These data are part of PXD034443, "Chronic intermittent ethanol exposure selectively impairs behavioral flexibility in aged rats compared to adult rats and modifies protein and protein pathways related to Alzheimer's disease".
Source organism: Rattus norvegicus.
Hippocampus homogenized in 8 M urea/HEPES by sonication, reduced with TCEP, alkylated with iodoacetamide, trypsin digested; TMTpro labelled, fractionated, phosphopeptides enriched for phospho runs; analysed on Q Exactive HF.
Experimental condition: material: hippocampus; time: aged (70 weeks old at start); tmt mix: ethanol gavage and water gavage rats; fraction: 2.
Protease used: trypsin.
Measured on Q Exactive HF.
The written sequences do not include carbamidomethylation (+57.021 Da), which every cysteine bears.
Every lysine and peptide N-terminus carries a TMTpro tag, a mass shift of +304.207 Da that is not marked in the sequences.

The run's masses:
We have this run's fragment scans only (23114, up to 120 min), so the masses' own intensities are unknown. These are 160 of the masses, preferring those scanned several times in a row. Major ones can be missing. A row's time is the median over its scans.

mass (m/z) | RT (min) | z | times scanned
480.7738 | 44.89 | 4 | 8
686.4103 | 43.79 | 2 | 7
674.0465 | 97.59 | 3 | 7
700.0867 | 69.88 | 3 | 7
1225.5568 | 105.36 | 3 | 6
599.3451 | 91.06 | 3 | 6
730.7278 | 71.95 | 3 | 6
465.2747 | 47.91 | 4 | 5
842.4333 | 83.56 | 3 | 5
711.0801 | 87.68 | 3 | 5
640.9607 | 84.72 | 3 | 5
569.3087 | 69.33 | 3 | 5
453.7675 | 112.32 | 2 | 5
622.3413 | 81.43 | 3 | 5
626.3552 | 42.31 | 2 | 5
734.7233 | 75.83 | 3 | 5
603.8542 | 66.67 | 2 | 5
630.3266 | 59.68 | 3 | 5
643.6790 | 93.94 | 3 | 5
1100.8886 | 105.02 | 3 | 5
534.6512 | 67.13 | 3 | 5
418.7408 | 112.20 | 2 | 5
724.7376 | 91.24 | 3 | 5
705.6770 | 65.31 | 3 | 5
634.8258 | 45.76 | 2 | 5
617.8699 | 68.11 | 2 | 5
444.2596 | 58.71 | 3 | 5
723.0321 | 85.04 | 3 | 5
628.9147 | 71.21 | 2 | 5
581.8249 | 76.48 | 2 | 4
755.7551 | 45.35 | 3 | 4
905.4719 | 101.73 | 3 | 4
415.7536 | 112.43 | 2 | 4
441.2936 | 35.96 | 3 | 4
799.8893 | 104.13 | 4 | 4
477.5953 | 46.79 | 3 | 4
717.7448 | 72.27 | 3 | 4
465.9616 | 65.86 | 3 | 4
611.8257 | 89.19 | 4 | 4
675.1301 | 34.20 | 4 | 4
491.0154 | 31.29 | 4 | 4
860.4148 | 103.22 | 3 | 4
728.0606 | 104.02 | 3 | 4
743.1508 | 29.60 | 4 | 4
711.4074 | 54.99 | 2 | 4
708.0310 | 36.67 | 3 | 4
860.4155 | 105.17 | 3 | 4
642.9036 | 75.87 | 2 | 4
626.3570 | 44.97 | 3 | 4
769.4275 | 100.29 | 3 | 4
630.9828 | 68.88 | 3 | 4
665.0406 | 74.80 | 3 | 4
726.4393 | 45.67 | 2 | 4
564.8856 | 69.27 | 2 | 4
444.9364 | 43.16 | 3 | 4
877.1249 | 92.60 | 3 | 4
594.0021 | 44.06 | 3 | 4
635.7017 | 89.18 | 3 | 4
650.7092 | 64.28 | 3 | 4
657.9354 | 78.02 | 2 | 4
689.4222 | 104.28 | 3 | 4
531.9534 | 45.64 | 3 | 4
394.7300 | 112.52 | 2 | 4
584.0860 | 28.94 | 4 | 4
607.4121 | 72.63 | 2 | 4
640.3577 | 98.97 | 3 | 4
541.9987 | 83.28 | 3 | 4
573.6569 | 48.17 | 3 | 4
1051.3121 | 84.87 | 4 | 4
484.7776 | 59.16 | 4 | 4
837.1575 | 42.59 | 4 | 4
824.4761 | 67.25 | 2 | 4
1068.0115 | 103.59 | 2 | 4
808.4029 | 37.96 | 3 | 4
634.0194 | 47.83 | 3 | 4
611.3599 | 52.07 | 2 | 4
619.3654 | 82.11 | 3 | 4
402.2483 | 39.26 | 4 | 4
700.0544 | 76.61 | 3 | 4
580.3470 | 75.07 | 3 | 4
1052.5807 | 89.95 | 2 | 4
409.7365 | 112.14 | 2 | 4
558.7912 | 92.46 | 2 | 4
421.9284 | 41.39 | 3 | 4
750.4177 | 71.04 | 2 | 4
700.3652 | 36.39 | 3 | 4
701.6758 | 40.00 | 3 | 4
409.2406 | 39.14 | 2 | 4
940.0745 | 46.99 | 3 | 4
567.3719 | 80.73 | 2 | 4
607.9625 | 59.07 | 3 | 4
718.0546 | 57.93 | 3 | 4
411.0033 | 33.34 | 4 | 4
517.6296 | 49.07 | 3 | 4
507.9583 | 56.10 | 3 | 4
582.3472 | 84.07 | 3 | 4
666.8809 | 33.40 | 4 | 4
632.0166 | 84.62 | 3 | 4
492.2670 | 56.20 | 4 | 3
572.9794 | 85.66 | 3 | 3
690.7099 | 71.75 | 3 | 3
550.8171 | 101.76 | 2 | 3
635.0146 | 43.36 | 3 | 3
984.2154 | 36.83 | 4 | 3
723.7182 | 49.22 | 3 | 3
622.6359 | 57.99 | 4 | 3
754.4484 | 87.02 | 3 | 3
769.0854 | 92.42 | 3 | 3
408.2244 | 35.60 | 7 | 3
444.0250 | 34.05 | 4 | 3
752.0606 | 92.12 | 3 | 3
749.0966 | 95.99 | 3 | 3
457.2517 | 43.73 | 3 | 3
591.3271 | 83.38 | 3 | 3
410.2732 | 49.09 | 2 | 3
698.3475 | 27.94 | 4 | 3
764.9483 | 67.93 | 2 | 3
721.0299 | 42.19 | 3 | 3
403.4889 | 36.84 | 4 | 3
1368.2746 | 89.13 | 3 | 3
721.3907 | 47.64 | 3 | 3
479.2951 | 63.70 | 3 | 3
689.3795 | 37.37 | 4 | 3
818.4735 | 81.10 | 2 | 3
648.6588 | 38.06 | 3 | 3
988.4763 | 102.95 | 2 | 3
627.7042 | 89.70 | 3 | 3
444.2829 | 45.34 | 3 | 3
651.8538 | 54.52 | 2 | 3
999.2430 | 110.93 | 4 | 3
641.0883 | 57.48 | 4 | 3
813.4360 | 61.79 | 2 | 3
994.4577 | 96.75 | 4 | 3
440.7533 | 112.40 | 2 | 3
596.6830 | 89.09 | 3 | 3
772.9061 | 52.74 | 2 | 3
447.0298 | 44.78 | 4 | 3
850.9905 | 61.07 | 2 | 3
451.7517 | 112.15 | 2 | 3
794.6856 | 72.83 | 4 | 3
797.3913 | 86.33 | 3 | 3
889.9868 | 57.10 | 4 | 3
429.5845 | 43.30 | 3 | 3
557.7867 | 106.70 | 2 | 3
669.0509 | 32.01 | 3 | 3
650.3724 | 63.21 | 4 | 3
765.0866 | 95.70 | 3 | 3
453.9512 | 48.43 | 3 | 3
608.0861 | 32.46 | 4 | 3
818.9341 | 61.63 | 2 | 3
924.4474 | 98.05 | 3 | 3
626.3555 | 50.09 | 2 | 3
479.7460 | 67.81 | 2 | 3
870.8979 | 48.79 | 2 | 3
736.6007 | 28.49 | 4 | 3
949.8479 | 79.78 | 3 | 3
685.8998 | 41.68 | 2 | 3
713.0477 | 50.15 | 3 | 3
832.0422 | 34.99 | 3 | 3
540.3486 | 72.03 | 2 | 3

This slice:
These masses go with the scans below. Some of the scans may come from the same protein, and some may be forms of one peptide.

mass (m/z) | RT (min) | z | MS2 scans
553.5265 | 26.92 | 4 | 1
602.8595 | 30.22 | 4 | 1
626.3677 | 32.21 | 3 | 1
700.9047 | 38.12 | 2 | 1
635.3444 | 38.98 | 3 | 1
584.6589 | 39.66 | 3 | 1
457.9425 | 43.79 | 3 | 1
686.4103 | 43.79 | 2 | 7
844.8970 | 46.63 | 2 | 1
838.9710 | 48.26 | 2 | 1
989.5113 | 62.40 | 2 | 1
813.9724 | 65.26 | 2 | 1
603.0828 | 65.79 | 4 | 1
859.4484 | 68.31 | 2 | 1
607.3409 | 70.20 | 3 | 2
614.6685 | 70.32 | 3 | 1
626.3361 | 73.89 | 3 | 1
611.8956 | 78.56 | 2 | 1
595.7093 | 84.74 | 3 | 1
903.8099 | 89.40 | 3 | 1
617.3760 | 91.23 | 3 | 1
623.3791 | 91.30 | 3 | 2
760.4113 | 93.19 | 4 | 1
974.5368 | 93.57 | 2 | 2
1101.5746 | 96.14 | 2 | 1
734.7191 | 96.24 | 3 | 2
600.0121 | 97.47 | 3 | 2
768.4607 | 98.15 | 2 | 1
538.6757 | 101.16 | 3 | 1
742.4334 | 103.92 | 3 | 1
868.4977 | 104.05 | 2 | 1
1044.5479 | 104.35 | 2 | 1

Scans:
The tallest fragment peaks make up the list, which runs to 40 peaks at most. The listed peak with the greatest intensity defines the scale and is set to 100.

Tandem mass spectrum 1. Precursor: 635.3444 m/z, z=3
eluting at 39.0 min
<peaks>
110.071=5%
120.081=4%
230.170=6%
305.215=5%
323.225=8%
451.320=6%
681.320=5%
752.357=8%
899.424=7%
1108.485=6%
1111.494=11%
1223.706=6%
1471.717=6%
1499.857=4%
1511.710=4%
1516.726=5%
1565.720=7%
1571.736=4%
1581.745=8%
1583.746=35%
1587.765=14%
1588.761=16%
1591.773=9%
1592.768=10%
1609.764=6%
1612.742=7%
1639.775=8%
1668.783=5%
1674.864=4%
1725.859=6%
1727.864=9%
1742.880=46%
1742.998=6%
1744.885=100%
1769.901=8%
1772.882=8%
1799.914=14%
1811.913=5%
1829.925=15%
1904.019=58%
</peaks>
Rank 1: CSEAFVRDPSK
Estimated confidence: fairly high
Fragment ions:
- y_1, 451.320
- y_8, 1223.706
- b_3, 681.320
- b_4, 752.357
- b_5, 899.424
- p, 1904.019
- immonium F, 120.081
- whole tag, 305.215

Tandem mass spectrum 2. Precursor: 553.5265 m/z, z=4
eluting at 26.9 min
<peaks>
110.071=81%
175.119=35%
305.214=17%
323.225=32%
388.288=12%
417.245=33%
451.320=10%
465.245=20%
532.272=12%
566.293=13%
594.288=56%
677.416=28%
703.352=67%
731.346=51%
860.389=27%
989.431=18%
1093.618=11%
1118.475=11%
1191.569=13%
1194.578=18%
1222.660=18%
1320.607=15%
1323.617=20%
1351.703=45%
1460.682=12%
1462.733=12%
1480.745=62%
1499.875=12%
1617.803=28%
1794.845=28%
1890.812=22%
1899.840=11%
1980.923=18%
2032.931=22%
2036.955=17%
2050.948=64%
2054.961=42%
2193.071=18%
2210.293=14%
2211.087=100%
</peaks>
Rank 1: CEHEEEKEDLER
Estimated confidence: high
Fragment ions:
- y_1, 175.119
- y_3, 417.245
- y_4, 532.272
- y_6, 1093.618
- y_7, 1222.660
- y_8, 1351.703
- y_9, 1480.745
- y_10, 1617.803
- b_1, 465.245
- b_2, 594.288
- b_3, 731.346
- b_4, 860.389
- b_5, 989.431
- b_6, 1118.475
- b_9, 1794.845
- b_11, 2036.955
- y_9-H2O, 1462.733
- a_2, 566.293
- a_3, 703.352
- p, 2211.087
- immonium H, 110.071
- whole tag, 305.214

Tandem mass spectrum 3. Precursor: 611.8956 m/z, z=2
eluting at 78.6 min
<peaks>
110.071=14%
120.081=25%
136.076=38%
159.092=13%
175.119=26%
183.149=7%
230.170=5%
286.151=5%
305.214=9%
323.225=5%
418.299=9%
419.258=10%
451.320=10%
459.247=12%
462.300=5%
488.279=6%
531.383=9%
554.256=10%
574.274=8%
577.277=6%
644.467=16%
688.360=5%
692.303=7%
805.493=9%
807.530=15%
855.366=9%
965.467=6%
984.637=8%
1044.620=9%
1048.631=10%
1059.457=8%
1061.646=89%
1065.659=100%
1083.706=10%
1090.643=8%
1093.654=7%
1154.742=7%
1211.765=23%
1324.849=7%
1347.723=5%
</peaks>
Rank 1: ILLYIQR
Estimated confidence: medium
Not ruled out: LILYIQR (very low); IIIYLQR (very low)
The sequence fits with Ile and with Leu.
Fragment ions for the first candidate:
- y_1, 175.119
- y_6, 805.493
- b_1, 418.299
- b_2, 531.383
- b_3, 644.467
- b_4, 807.530
- y_2-NH3, 286.151
- immonium Y, 136.076
- whole tag, 305.214

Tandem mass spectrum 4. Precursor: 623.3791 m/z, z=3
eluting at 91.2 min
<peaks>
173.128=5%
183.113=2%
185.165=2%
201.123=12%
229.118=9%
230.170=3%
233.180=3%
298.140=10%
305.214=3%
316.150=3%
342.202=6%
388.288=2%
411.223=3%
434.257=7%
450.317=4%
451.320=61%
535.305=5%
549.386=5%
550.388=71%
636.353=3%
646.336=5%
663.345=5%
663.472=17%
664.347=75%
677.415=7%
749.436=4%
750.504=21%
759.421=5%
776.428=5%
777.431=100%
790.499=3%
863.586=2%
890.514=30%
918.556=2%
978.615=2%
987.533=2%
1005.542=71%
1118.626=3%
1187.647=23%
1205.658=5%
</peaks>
Rank 1: ETELLDLSLVK
Estimated confidence: high
Fragment ions:
- y_1, 451.320
- y_2, 550.388
- y_3, 663.472
- y_4, 750.504
- y_5, 863.586
- y_6, 978.615
- b_1, 434.257
- b_2, 535.305
- b_3, 664.347
- b_4, 777.431
- b_5, 890.514
- b_6, 1005.542
- b_7, 1118.626
- b_8, 1205.658
- b_3-H2O, 646.336
- b_4-H2O, 759.421
- b_6-H2O, 987.533
- b_8-H2O, 1187.647
- a_3, 636.353
- a_4, 749.436
- internal LS-CO, 173.128
- internal LS-H2O, 183.113
- internal LS, 201.123
- internal LD, 229.118
- internal DLS-H2O, 298.140
- internal DLS, 316.150
- internal LLD, 342.202
- whole tag, 305.214

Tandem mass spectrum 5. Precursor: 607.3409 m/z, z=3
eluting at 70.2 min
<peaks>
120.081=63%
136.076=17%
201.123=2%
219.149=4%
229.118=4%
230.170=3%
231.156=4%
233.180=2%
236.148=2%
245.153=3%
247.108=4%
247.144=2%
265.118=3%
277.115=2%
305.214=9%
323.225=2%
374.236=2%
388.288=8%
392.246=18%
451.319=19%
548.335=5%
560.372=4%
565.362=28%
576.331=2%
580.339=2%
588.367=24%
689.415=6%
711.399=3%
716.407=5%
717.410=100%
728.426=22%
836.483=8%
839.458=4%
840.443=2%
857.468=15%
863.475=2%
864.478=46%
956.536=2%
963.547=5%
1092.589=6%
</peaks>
Rank 1: SPVEFVEYNK
Estimated confidence: high
Fragment ions:
- y_1, 451.319
- y_2, 565.362
- y_3, 728.426
- y_4, 857.468
- y_5, 956.536
- b_1, 392.246
- b_3, 588.367
- b_4, 717.410
- b_5, 864.478
- b_6, 963.547
- b_7, 1092.589
- y_2-NH3, 548.335
- y_3-NH3, 711.399
- y_4-H2O, 839.458
- y_4-NH3, 840.443
- a_3, 560.372
- a_4, 689.415
- a_5, 836.483
- internal VE-CO, 201.123
- internal FV-CO, 219.149
- internal VE, 229.118
- internal FV, 247.144
- immonium F, 120.081
- immonium Y, 136.076
- whole tag, 305.214

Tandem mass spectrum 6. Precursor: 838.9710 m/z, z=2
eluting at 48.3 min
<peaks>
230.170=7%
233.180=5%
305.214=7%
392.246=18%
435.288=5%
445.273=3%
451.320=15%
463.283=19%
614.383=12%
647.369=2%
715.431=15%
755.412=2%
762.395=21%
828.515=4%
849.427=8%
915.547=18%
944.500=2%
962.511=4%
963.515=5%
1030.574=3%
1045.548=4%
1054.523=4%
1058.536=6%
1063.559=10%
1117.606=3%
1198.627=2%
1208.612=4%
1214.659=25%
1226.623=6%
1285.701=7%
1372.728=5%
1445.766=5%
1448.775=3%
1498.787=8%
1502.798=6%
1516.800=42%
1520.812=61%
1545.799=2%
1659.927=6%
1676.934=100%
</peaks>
Rank 1: SAPSDSLTYK
Estimated confidence: high
Fragment ions:
- y_1, 451.320
- y_2, 614.383
- y_3, 715.431
- y_4, 828.515
- y_5, 915.547
- y_6, 1030.574
- y_7, 1117.606
- y_8, 1214.659
- y_9, 1285.701
- b_1, 392.246
- b_2, 463.283
- b_4, 647.369
- b_5, 762.395
- b_6, 849.427
- b_7, 962.511
- b_8, 1063.559
- b_9, 1226.623
- b_2-H2O, 445.273
- b_7-H2O, 944.500
- b_8-H2O, 1045.548
- b_9-H2O, 1208.612
- a_2, 435.288
- a_9, 1198.627
- p, 1676.934
- whole tag, 305.214
- b_7 iso1, 963.515

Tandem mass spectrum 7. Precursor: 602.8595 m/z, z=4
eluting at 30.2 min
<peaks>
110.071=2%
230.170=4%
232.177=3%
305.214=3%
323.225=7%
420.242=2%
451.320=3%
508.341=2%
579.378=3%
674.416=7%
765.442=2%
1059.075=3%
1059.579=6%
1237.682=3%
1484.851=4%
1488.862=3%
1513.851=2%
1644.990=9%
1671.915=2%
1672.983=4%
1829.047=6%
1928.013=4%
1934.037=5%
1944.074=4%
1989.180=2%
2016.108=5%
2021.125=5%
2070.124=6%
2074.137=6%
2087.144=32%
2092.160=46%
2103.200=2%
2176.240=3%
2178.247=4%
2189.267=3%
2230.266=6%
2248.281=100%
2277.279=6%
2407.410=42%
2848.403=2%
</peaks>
Rank 1: DTEKEKGEAGK
Estimated confidence: fairly high
Fragment ions:
- y_1, 451.320
- y_2, 508.341
- y_3, 579.378
- y_5, 765.442
- y_10, 1989.180
- b_1, 420.242
- whole tag, 305.214

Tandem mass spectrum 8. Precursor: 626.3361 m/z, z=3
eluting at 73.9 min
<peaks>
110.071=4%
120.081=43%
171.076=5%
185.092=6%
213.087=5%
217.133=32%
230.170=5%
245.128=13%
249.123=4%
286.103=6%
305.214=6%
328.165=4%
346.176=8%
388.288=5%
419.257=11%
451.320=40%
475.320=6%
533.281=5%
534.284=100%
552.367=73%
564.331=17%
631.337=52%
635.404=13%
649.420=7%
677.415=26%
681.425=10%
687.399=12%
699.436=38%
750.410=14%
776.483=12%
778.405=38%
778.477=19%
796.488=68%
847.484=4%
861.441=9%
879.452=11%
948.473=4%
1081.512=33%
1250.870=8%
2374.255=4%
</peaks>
Rank 1: NDPFTSDPFTK
Estimated confidence: high
Fragment ions:
- y_1, 451.320
- y_2, 552.367
- y_3, 699.436
- y_4, 796.488
- b_1, 419.257
- b_2, 534.284
- b_3, 631.337
- b_4, 778.405
- b_5, 879.452
- b_7, 1081.512
- y_3-H2O, 681.425
- y_4-H2O, 778.477
- b_5-H2O, 861.441
- b_6-H2O, 948.473
- a_4, 750.410
- internal DP-CO, 185.092
- internal DP, 213.087
- internal PF-CO, 217.133
- internal PF, 245.128
- internal FT, 249.123
- internal PFT-H2O, 328.165
- internal PFT, 346.176
- immonium F, 120.081
- whole tag, 305.214

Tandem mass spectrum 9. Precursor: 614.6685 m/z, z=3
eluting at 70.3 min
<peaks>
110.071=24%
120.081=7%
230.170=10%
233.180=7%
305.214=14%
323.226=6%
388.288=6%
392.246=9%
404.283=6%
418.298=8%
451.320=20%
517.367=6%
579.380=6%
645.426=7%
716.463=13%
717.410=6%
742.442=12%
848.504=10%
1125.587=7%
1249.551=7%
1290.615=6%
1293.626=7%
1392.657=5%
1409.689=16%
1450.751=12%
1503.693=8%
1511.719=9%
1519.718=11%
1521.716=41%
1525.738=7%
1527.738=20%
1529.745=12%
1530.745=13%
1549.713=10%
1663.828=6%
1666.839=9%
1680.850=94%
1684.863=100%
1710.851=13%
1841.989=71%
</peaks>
Rank 1: unidentified

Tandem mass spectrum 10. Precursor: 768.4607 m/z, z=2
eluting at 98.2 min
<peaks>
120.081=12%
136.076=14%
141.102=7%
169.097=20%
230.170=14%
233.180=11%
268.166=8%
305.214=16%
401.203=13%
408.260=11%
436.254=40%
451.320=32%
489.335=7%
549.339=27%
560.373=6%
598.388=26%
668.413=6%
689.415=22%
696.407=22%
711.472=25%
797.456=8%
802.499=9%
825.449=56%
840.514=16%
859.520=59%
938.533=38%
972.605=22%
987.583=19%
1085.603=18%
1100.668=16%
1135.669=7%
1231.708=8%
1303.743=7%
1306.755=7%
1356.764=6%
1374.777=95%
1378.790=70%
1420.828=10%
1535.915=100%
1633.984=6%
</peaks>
Rank 1: MLFELFK
Estimated confidence: high
Fragment ions:
- y_1, 451.320
- y_2, 598.388
- y_3, 711.472
- y_4, 840.514
- y_5, 987.583
- y_6, 1100.668
- b_1, 436.254
- b_2, 549.339
- b_3, 696.407
- b_4, 825.449
- b_5, 938.533
- b_6, 1085.603
- a_1, 408.260
- a_3, 668.413
- a_4, 797.456
- p, 1535.915
- immonium F, 120.081
- whole tag, 305.214

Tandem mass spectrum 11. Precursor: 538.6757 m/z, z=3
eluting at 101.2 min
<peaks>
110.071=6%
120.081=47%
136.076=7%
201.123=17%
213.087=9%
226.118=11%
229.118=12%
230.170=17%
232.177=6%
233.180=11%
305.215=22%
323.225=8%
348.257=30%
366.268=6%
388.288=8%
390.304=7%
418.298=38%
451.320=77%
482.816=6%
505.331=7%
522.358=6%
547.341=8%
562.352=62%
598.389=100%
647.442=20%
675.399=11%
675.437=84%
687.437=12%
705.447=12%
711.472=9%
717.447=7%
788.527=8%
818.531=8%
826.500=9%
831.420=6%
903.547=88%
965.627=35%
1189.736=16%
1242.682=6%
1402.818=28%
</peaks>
Rank 1: LSGLLDIFK
Estimated confidence: high
Fragment ions:
- y_1, 451.320
- y_2, 598.389
- y_3, 711.472
- y_4, 826.500
- b_1, 418.298
- b_2, 505.331
- b_3, 562.352
- b_4, 675.437
- b_5, 788.527
- b_6, 903.547
- a_1, 390.304
- a_4, 647.442
- internal LD-CO, 201.123
- internal LD, 229.118
- immonium F, 120.081
- whole tag, 305.215

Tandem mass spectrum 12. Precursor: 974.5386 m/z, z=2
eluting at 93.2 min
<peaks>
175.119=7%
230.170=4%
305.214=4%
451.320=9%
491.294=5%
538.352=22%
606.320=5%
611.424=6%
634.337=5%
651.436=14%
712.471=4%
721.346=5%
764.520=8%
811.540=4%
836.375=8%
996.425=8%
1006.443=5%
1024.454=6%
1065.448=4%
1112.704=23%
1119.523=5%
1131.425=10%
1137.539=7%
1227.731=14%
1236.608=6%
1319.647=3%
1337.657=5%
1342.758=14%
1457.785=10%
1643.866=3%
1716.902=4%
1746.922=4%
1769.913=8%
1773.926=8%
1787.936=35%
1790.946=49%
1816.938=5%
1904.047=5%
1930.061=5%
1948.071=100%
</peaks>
Rank 1: WDDDSTIVTPIILR
Estimated confidence: high
Fragment ions:
- y_1, 175.119
- y_5, 611.424
- y_6, 712.471
- y_7, 811.540
- y_10, 1112.704
- y_11, 1227.731
- y_12, 1342.758
- y_13, 1457.785
- b_1, 491.294
- b_2, 606.320
- b_3, 721.346
- b_4, 836.375
- b_6, 1024.454
- b_7, 1137.539
- b_8, 1236.608
- b_9, 1337.657
- b_6-H2O, 1006.443
- b_7-H2O, 1119.523
- b_9-H2O, 1319.647
- p, 1948.071
- whole tag, 305.214

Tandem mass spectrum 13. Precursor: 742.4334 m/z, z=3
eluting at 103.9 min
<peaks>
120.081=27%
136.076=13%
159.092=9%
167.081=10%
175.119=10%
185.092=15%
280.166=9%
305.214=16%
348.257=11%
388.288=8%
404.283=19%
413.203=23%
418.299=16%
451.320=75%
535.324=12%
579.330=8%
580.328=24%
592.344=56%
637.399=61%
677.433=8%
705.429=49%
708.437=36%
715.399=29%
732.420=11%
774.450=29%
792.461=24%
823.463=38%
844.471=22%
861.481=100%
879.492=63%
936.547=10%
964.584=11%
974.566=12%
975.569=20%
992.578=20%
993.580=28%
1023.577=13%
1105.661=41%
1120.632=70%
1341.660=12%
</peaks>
Rank 1: VMGLSSLLPSLDAWK
Estimated confidence: high
Fragment ions:
- y_1, 451.320
- y_2, 637.399
- y_3, 708.437
- y_4, 823.463
- y_5, 936.547
- y_6, 1023.577
- y_7, 1120.632
- b_1, 404.283
- b_2, 535.324
- b_3, 592.344
- b_4, 705.429
- b_5, 792.461
- b_6, 879.492
- b_7, 992.578
- b_8, 1105.661
- b_5-H2O, 774.450
- b_6-H2O, 861.481
- b_7-H2O, 974.566
- a_4, 677.433
- a_7, 964.584
- internal PS-H2O, 167.081
- internal PS, 185.092
- internal PSLD, 413.203
- immonium W, 159.092
- whole tag, 305.214

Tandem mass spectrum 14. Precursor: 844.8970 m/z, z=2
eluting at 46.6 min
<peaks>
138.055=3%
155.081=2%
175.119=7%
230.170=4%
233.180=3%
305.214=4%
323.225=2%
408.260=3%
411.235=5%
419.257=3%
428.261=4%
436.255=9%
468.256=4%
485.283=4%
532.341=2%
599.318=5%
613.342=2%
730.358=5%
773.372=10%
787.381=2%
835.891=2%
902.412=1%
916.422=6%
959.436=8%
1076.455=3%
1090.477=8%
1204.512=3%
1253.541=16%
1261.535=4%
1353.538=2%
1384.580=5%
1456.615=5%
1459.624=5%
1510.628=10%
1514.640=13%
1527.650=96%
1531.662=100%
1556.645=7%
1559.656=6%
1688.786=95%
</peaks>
Rank 1: MYMGECQGPGVR
Estimated confidence: high
Fragment ions:
- y_1, 175.119
- y_4, 428.261
- y_5, 485.283
- y_6, 613.342
- y_7, 773.372
- y_8, 902.412
- y_9, 959.436
- y_10, 1090.477
- y_11, 1253.541
- b_1, 436.255
- b_2, 599.318
- b_3, 730.358
- b_4, 787.381
- b_5, 916.422
- b_6, 1076.455
- b_7, 1204.512
- b_8, 1261.535
- y_4-NH3, 411.235
- y_5-NH3, 468.256
- a_1, 408.260
- p-H2O^2+, 835.891
- p, 1688.786
- whole tag, 305.214

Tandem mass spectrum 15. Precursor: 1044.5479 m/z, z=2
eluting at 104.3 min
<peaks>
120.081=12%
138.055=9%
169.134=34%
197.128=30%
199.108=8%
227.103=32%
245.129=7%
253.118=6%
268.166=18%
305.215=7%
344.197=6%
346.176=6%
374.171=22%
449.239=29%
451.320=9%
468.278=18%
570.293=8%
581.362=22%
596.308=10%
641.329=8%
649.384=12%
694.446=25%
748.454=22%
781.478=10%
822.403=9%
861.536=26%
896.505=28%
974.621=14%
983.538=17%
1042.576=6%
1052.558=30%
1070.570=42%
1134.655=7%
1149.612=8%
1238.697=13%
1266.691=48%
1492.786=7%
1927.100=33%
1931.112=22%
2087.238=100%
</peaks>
Rank 1: YILSDSSPVPEFPVAY
Estimated confidence: high
Fragment ions:
- y_2, 253.118
- y_4, 449.239
- y_5, 596.308
- y_7, 822.403
- b_1, 468.278
- b_2, 581.362
- b_3, 694.446
- b_4, 781.478
- b_5, 896.505
- b_6, 983.538
- b_7, 1070.570
- b_9, 1266.691
- b_11, 1492.786
- b_7-H2O, 1052.558
- b_8-H2O, 1149.612
- a_7, 1042.576
- a_9, 1238.697
- internal PV-CO, 169.134
- internal PV, 197.128
- internal PE-CO, 199.108
- internal PE, 227.103
- internal FP, 245.129
- internal PVA, 268.166
- internal FPV, 344.197
- internal PEF, 374.171
- internal PVPEF, 570.293
- internal PEFPVA, 641.329
- immonium F, 120.081
- whole tag, 305.215

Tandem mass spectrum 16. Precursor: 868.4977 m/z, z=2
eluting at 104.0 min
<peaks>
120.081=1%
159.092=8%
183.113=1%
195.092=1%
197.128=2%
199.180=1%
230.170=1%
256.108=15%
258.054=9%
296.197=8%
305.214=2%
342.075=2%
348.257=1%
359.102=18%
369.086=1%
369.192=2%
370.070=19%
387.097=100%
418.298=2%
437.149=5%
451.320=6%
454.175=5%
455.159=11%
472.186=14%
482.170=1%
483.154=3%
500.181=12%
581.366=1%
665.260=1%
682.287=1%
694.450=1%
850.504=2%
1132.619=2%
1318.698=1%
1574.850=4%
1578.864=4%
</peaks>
Rank 1: LWPQMFIELVR
Estimated confidence: low
Not ruled out: LYQADGYAVK (very low)
Another sequence also explains some of the peaks.
Fragment ions for the first candidate:
- y_9, 1132.619
- y_10, 1318.698
- b_1, 418.298
- immonium F, 120.081
- immonium W, 159.092
- whole tag, 305.214

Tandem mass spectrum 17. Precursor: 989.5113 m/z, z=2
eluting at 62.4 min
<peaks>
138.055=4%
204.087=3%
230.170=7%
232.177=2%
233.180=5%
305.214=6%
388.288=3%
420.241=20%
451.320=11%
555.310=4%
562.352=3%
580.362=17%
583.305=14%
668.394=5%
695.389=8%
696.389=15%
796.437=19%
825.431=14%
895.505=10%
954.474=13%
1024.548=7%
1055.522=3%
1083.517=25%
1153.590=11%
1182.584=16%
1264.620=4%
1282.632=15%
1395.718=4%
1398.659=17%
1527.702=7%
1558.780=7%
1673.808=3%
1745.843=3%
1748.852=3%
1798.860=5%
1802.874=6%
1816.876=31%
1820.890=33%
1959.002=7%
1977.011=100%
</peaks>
Rank 1: DYIEEEVTDEK
Estimated confidence: high
Fragment ions:
- y_1, 451.320
- y_2, 580.362
- y_3, 695.389
- y_4, 796.437
- y_5, 895.505
- y_6, 1024.548
- y_7, 1153.590
- y_8, 1282.632
- y_9, 1395.718
- y_10, 1558.780
- b_1, 420.241
- b_2, 583.305
- b_3, 696.389
- b_4, 825.431
- b_5, 954.474
- b_6, 1083.517
- b_7, 1182.584
- b_9, 1398.659
- b_10, 1527.702
- y_2-H2O, 562.352
- y_8-H2O, 1264.620
- a_2, 555.310
- a_3, 668.394
- a_6, 1055.522
- whole tag, 305.214

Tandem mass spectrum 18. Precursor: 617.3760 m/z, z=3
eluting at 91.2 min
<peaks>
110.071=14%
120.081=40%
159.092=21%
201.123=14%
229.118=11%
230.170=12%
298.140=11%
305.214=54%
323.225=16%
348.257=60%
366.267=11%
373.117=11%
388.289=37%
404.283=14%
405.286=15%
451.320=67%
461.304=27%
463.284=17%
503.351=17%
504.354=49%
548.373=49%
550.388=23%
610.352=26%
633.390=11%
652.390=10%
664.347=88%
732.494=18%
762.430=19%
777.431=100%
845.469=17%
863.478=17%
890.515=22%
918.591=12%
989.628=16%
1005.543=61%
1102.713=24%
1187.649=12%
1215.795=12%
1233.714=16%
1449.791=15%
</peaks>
Relative to scan 4, this peptide measures about 18.01 Da lighter. Recurring here: scan 4's b_3, b_4, b_5, b_6, y_1 and y_2. Shifted by that mass: that scan's b_8 to 1187.649, y_4 to 732.494.
Rank 1: ETELLDLS(-h2o)LVK
Estimated confidence: fairly high
Fragment ions:
- y_1, 451.320
- y_2, 550.388
- y_4, 732.494
- b_3, 664.347
- b_4, 777.431
- b_5, 890.515
- b_6, 1005.543
- b_8, 1187.649
- internal DLS(-h2o), 298.140
- whole tag, 305.214

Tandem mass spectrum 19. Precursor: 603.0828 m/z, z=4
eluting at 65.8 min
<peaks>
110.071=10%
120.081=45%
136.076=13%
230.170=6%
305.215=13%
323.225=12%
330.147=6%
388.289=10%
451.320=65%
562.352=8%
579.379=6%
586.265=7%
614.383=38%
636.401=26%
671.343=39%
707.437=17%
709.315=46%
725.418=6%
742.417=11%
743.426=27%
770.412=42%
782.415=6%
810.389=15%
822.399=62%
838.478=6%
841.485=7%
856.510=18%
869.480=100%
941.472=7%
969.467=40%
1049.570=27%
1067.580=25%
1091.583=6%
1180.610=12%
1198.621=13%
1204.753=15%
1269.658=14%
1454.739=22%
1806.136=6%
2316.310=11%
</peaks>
Rank 1: HNDVVPTMAQGVIEYK
Estimated confidence: low
Not ruled out: HNDVVPTMAQGVLEYK (low)
The sequence fits with Ile and with Leu.
Fragment ions for the first candidate:
- y_1, 451.320
- y_2, 614.383
- y_3, 743.426
- y_4, 856.510
- b_3, 671.343
- b_4, 770.412
- b_5, 869.480
- b_7, 1067.580
- b_8, 1198.621
- b_9, 1269.658
- b_11, 1454.739
- y_3-H2O, 725.418
- b_7-H2O, 1049.570
- b_8-H2O, 1180.610
- a_4, 742.417
- a_5, 841.485
- internal PTM, 330.147
- internal PTMAQG, 586.265
- immonium H, 110.071
- immonium Y, 136.076
- whole tag, 305.215

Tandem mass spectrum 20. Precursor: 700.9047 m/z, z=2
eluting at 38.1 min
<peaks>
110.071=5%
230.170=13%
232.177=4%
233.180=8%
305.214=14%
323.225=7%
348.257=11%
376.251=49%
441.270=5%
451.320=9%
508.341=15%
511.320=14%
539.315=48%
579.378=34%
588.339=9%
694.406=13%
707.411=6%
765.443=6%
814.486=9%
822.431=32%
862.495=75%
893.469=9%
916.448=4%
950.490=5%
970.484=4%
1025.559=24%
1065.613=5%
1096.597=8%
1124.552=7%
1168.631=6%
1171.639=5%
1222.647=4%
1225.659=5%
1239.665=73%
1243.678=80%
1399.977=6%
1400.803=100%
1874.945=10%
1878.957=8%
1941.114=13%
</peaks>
Rank 1: AYPADAGK
Estimated confidence: high
Fragment ions:
- y_1, 451.320
- y_2, 508.341
- y_3, 579.378
- y_4, 694.406
- y_5, 765.443
- y_6, 862.495
- y_7, 1025.559
- b_1, 376.251
- b_2, 539.315
- b_4, 707.411
- b_5, 822.431
- b_6, 893.469
- b_7, 950.490
- a_1, 348.257
- a_2, 511.320
- p, 1400.803
- whole tag, 305.214

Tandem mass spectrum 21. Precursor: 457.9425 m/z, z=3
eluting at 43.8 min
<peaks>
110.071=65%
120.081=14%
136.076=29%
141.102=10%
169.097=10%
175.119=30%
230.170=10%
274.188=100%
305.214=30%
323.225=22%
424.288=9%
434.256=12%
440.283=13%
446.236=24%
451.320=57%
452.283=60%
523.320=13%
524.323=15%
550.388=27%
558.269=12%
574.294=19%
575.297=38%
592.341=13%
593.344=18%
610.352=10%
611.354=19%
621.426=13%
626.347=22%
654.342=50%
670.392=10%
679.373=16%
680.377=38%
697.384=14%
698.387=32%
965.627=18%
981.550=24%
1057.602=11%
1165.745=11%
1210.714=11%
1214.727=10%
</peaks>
Rank 1: EGYPAVK
Estimated confidence: fairly high
Fragment ions:
- y_1, 451.320
- y_2, 550.388
- y_3, 621.426
- b_1, 434.256
- b_3, 654.342
- a_3, 626.347
- immonium Y, 136.076
- whole tag, 305.214
Likely interfering peptide: FASSVQGDVR, 3+, precursor 457.25. Ions: y_1 175.119, y_2 274.188, y_4 446.236, b_2 523.320, y_5 574.294, b_3 610.352, b_4 697.384

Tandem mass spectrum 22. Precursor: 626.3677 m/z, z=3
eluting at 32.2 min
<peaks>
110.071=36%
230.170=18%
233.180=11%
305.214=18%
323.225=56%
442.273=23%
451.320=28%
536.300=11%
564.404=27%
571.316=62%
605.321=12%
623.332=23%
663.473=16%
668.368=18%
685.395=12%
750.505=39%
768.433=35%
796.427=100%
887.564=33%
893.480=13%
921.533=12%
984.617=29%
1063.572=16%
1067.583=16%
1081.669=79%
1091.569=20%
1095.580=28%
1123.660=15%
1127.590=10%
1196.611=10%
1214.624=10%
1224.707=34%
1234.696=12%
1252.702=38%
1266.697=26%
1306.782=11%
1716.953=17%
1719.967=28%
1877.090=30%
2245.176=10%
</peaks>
Rank 1: HEPQPPHSVLK
Estimated confidence: high
Fragment ions:
- y_1, 451.320
- y_2, 564.404
- y_3, 663.473
- y_4, 750.505
- y_5, 887.564
- y_6, 984.617
- y_7, 1081.669
- y_9, 1306.782
- b_1, 442.273
- b_2, 571.316
- b_3, 668.368
- b_4, 796.427
- b_5, 893.480
- b_7, 1127.590
- b_8, 1214.624
- b_8-H2O, 1196.611
- a_4, 768.433
- p, 1877.090
- immonium H, 110.071
- whole tag, 305.214

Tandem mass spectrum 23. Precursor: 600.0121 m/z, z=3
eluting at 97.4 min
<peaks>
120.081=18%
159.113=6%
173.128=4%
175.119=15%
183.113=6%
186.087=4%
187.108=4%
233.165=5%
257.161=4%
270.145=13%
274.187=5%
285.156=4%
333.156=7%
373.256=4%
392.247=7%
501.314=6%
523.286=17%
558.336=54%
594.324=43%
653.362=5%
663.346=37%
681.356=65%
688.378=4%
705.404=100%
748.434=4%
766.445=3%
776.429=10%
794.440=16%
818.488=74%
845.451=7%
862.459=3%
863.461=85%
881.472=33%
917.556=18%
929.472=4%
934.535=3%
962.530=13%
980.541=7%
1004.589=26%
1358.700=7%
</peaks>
Rank 1: SMASLSVLFGQVVR
Estimated confidence: high
Fragment ions:
- y_1, 175.119
- y_2, 274.187
- y_3, 373.256
- y_4, 501.314
- y_5, 558.336
- y_6, 705.404
- y_7, 818.488
- y_8, 917.556
- y_9, 1004.589
- b_1, 392.247
- b_2, 523.286
- b_3, 594.324
- b_4, 681.356
- b_5, 794.440
- b_6, 881.472
- b_7, 980.541
- y_2-NH3, 257.161
- y_6-NH3, 688.378
- b_4-H2O, 663.346
- b_5-H2O, 776.429
- b_6-H2O, 863.461
- b_7-H2O, 962.530
- a_4, 653.362
- a_5, 766.445
- internal SV-CO, 159.113
- internal GQ, 186.087
- internal SV, 187.108
- internal GQV, 285.156
- internal FGQ, 333.156
- immonium F, 120.081

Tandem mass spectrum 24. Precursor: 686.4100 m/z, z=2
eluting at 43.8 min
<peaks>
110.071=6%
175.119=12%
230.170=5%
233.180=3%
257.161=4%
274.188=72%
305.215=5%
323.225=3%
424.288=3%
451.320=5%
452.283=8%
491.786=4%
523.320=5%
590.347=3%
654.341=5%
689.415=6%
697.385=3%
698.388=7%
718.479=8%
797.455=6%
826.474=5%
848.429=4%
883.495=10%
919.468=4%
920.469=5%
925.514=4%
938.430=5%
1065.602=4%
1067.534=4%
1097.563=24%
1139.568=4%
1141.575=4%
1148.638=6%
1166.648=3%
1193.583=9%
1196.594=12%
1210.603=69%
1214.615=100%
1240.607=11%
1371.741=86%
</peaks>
Rank 1: EGYPAVK
Estimated confidence: fairly high
Fragment ions:
- y_1, 451.320
- y_4, 718.479
- b_3, 654.341
- whole tag, 305.215

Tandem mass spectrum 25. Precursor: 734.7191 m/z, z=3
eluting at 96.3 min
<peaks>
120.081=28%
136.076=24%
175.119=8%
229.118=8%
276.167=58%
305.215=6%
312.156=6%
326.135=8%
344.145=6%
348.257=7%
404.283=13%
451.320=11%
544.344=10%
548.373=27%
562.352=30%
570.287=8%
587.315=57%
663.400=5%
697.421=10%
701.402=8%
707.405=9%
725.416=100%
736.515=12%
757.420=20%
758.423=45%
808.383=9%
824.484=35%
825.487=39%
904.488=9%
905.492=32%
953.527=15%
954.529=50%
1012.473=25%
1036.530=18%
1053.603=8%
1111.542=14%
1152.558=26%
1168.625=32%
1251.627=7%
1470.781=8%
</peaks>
Rank 1: VGTYVEVDMFGLPVDTR
Estimated confidence: high
Fragment ions:
- y_1, 175.119
- y_2, 276.167
- y_5, 587.315
- y_7, 757.420
- y_8, 904.488
- b_1, 404.283
- b_3, 562.352
- b_4, 725.416
- b_5, 824.484
- b_6, 953.527
- y_5-NH3, 570.287
- b_3-H2O, 544.344
- b_4-H2O, 707.405
- a_4, 697.421
- internal VE, 229.118
- internal PVD, 312.156
- internal EVD-H2O, 326.135
- internal EVD, 344.145
- immonium F, 120.081
- immonium Y, 136.076
- whole tag, 305.215

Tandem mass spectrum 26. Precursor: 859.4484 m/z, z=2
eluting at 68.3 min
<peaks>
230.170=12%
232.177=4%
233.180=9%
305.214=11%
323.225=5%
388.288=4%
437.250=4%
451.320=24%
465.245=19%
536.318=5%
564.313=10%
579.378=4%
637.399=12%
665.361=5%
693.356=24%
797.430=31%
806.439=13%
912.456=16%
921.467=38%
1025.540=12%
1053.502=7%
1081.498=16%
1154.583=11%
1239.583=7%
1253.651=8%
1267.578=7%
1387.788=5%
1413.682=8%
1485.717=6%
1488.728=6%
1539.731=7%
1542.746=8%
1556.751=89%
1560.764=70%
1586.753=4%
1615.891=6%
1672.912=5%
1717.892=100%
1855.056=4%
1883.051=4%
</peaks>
Rank 1: CVELDCWK
Estimated confidence: high
Fragment ions:
- y_1, 451.320
- y_2, 637.399
- y_3, 797.430
- y_4, 912.456
- y_5, 1025.540
- y_6, 1154.583
- y_7, 1253.651
- b_1, 465.245
- b_2, 564.313
- b_3, 693.356
- b_4, 806.439
- b_5, 921.467
- b_6, 1081.498
- b_7, 1267.578
- a_1, 437.250
- a_2, 536.318
- a_3, 665.361
- a_6, 1053.502
- a_7, 1239.583
- p, 1717.892
- whole tag, 305.214

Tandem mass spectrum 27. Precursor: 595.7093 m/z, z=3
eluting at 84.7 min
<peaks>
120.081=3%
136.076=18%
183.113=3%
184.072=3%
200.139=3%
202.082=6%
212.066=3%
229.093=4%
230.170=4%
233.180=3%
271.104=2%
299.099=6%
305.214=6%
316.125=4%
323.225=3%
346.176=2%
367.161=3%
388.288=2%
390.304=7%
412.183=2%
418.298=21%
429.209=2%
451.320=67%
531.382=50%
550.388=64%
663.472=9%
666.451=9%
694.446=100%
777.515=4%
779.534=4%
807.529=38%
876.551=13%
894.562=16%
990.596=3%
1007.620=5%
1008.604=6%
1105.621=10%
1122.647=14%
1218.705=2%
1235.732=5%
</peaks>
Rank 1: ILYISNNLVK
Estimated confidence: high
Fragment ions:
- y_1, 451.320
- y_2, 550.388
- y_3, 663.472
- y_4, 777.515
- b_1, 418.298
- b_2, 531.382
- b_3, 694.446
- b_4, 807.529
- b_5, 894.562
- b_6, 1008.604
- b_7, 1122.647
- b_8, 1235.732
- b_5-H2O, 876.551
- b_6-H2O, 990.596
- b_7-NH3, 1105.621
- b_8-NH3, 1218.705
- a_1, 390.304
- a_3, 666.451
- a_4, 779.534
- internal SN-H2O, 184.072
- internal SN, 202.082
- internal NN, 229.093
- internal SNN, 316.125
- internal ISNN, 429.209
- immonium Y, 136.076
- whole tag, 305.214

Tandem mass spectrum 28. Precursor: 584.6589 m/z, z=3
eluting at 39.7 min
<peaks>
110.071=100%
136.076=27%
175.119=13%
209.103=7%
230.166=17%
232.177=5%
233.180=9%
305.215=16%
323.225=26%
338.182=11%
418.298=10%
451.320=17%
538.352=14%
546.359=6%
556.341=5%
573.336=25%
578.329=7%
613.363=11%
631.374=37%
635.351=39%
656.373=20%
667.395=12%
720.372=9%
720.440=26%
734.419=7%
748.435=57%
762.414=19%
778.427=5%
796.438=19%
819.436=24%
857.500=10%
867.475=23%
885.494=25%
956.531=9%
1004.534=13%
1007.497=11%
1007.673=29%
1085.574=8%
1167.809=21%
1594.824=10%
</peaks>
Rank 1: LCGIHAEESK
Estimated confidence: high
Fragment ions:
- y_1, 451.320
- y_2, 538.352
- y_3, 667.395
- y_4, 796.438
- y_5, 867.475
- y_6, 1004.534
- b_1, 418.298
- b_2, 578.329
- b_3, 635.351
- b_4, 748.435
- b_5, 885.494
- b_6, 956.531
- b_7, 1085.574
- y_4-H2O, 778.427
- a_4, 720.440
- a_5, 857.500
- internal HA, 209.103
- immonium H, 110.071
- whole tag, 305.215

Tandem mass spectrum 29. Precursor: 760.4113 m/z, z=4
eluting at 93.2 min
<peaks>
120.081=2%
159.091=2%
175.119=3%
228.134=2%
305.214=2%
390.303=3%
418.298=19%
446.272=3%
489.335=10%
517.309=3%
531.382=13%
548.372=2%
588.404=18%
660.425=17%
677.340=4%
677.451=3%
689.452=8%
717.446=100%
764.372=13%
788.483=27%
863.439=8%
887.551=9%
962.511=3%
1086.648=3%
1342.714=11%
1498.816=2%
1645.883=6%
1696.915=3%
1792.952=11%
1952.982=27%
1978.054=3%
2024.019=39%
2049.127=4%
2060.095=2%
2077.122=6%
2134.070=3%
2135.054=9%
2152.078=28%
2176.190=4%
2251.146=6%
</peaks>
Rank 1: LLEQVQACFFRPPSVVVSCAGITR
Estimated confidence: high
Fragment ions:
- y_1, 175.119
- y_4, 446.272
- y_5, 517.309
- y_6, 677.340
- y_7, 764.372
- y_8, 863.439
- y_9, 962.511
- y_13, 1342.714
- y_14, 1498.816
- y_15, 1645.883
- y_16, 1792.952
- y_17, 1952.982
- y_18, 2024.019
- y_19, 2152.078
- y_20, 2251.146
- b_1, 418.298
- b_2, 531.382
- b_3, 660.425
- b_4, 788.483
- b_5, 887.551
- b_7, 1086.648
- b_11, 1696.915
- b_14, 1978.054
- b_15, 2077.122
- b_16, 2176.190
- y_19-H2O, 2134.070
- y_19-NH3, 2135.054
- b_15-NH3, 2060.095
- a_1, 390.303
- a_15, 2049.127
- internal QV, 228.134
- immonium F, 120.081
- whole tag, 305.214

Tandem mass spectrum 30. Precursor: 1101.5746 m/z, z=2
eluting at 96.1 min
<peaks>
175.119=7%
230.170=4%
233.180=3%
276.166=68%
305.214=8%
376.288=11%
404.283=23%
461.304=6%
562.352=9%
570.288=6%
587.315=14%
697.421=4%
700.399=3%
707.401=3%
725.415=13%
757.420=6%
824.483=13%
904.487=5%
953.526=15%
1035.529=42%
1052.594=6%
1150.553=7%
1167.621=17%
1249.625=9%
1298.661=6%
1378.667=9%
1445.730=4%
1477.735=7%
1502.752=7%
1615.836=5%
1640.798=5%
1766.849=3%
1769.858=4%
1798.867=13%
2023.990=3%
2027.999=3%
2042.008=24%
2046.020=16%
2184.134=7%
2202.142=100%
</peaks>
Same neutral mass as scan 25, in a different charge state and at about the same time. The peaks in common include scan 25's b_4, b_5, b_6, y_1, y_2, y_5, y_7 and y_8.
Rank 1: VGTYVEVDMFGLPVDTR
Estimated confidence: high
Fragment ions:
- y_1, 175.119
- y_2, 276.166
- y_5, 587.315
- y_6, 700.399
- y_7, 757.420
- y_8, 904.487
- y_9, 1035.529
- y_10, 1150.553
- y_11, 1249.625
- y_12, 1378.667
- y_13, 1477.735
- y_14, 1640.798
- y_16, 1798.867
- b_1, 404.283
- b_2, 461.304
- b_3, 562.352
- b_4, 725.415
- b_5, 824.483
- b_6, 953.526
- b_7, 1052.594
- b_8, 1167.621
- b_9, 1298.661
- b_10, 1445.730
- b_11, 1502.752
- b_12, 1615.836
- y_5-NH3, 570.288
- b_4-H2O, 707.401
- a_1, 376.288
- a_4, 697.421
- p, 2202.142
- whole tag, 305.214

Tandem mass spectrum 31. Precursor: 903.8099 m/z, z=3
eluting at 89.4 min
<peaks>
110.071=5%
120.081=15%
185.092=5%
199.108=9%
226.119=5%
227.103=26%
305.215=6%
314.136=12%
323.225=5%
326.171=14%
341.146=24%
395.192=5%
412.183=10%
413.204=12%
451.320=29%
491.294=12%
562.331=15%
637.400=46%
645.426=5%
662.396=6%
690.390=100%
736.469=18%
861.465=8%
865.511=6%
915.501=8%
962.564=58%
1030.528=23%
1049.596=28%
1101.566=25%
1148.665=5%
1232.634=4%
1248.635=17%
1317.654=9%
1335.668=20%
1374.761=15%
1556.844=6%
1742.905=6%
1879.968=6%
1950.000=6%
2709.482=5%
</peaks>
Rank 1: WAQPQDAFSPEVSPEVWK
Estimated confidence: high
Fragment ions:
- y_1, 451.320
- y_2, 637.400
- y_3, 736.469
- y_4, 865.511
- y_5, 962.564
- y_6, 1049.596
- y_7, 1148.665
- y_9, 1374.761
- b_1, 491.294
- b_2, 562.331
- b_3, 690.390
- b_5, 915.501
- b_6, 1030.528
- b_7, 1101.566
- b_8, 1248.635
- b_9, 1335.668
- b_9-H2O, 1317.654
- a_3, 662.396
- internal SP, 185.092
- internal PE-CO, 199.108
- internal QP, 226.119
- internal PE, 227.103
- internal SPE, 314.136
- internal PEV, 326.171
- internal PQD, 341.146
- internal PQDA, 412.183
- internal SPEV, 413.204
- immonium F, 120.081
- whole tag, 305.215

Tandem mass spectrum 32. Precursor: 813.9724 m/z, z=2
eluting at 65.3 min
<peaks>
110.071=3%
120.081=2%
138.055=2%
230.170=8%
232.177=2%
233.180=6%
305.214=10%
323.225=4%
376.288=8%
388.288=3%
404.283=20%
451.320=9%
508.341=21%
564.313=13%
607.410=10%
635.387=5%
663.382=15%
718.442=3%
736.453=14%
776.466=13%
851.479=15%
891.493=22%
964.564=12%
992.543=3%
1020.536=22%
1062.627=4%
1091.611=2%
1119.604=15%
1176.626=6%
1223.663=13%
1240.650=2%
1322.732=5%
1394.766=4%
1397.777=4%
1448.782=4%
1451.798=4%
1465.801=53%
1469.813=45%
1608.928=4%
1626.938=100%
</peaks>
Rank 1: VCVIDEVGK
Estimated confidence: high
Fragment ions:
- y_1, 451.320
- y_2, 508.341
- y_3, 607.410
- y_4, 736.453
- y_5, 851.479
- y_6, 964.564
- y_8, 1223.663
- b_1, 404.283
- b_2, 564.313
- b_3, 663.382
- b_4, 776.466
- b_5, 891.493
- b_6, 1020.536
- b_7, 1119.604
- b_8, 1176.626
- y_4-H2O, 718.442
- a_1, 376.288
- a_3, 635.387
- a_6, 992.543
- a_7, 1091.611
- p, 1626.938
- whole tag, 305.214

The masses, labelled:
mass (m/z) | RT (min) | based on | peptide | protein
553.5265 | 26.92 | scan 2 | CEHEEEKEDLER | Rab3 GTPase-activating protein catalytic subunit (A6IBW4)
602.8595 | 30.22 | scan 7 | DTEKEKGEAGK | Rab3 GTPase-activating protein catalytic subunit (A6IBW4)
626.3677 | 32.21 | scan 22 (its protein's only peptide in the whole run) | HEPQPPHSVLK | Nckipsd (rests on one peptide)
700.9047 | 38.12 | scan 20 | AYPADAGK | Rab3 GTPase-activating protein catalytic subunit (A6IBW4)
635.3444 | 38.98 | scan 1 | CSEAFVRDPSK | Cpt2
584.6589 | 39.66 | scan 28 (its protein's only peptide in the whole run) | LCGIHAEESK | Luzp2 (rests on one peptide)
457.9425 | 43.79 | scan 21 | EGYPAVK | Pdk3
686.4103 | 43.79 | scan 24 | EGYPAVK | Pdk3
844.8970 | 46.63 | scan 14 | MYMGECQGPGVR | Rab3 GTPase-activating protein catalytic subunit (A6IBW4)
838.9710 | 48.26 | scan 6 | SAPSDSLTYK | Rab3 GTPase-activating protein catalytic subunit (A6IBW4)
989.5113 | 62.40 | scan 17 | DYIEEEVTDEK | Rab3 GTPase-activating protein catalytic subunit (A6IBW4)
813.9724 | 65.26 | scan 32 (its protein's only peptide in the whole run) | VCVIDEVGK | Ntpcr (rests on one peptide)
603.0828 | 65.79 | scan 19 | HNDVVPTMAQGVIEYK (I or L uncertain) | Pdk3
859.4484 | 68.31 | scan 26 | CVELDCWK | Plcb1 (or a close relative)
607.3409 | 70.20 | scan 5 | SPVEFVEYNK | Plcb1
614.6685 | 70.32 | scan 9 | unlabelled | -
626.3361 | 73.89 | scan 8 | NDPFTSDPFTK | Eps15l1
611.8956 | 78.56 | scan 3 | ILLYIQR (I or L uncertain) | Eif3l
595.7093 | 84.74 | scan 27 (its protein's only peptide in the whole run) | ILYISNNLVK | Dnal1 (rests on one peptide)
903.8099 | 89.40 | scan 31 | WAQPQDAFSPEVSPEVWK | Agk
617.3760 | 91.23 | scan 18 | ETELLDLS(-h2o)LVK | Plcb1
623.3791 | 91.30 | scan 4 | ETELLDLSLVK | Plcb1
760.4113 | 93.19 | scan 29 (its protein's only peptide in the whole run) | LLEQVQACFFRPPSVVVSCAGITR | Hsd17b8 (rests on one peptide)
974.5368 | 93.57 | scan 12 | WDDDSTIVTPIILR | Plcb1
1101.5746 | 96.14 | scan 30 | VGTYVEVDMFGLPVDTR | Plcb1
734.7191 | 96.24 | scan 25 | VGTYVEVDMFGLPVDTR | Plcb1
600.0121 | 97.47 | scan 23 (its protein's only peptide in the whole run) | SMASLSVLFGQVVR | Abcb8 (rests on one peptide)
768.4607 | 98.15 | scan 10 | MLFELFK | Pdk3 (or a close relative)
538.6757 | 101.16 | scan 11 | LSGLLDIFK | Rab3 GTPase-activating protein catalytic subunit (A6IBW4)
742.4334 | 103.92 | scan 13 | VMGLSSLLPSLDAWK | Phgdh
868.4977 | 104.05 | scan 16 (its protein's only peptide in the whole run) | LWPQMFIELVR (uncertain) | Lrrc49, if the peptide is right (rests on one peptide)
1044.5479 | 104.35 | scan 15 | YILSDSSPVPEFPVAY | Cpt2

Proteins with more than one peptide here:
- Scans 1 and 15: 2 peptides of Carnitine O-palmitoyltransferase 2, mitochondrial (Cpt2, P18886). These scans cover residues 275-290 and 512-522 of its 658 residues.
- Scans 2, 6, 7, 11, 14, 17 and 20: 7 peptides of Rab3 GTPase-activating protein catalytic subunit (rCG_46526, A6IBW4). These scans cover residues 1-12, 30-38, 274-283, 369-376, 388-398, 531-541 and 683-694 of its 806 residues.
- Scans 4, 5, 12, 18, 25, 26 and 30: 5 peptides of 1-phosphatidylinositol 4,5-bisphosphate phosphodiesterase beta-1 (Plcb1, P10687). These scans cover residues 31-44, 60-70, 359-366, 582-591 and 693-709 of its 1216 residues. 1 of the peptides could also come from a close relative.
- Scans 10, 19, 21 and 24: 3 peptides of Protein-serine/threonine kinase (Pdk3, A6IPZ9). These scans cover residues 119-134, 244-250 and 265-271 of its 415 residues. 1 of the peptides could also come from a close relative.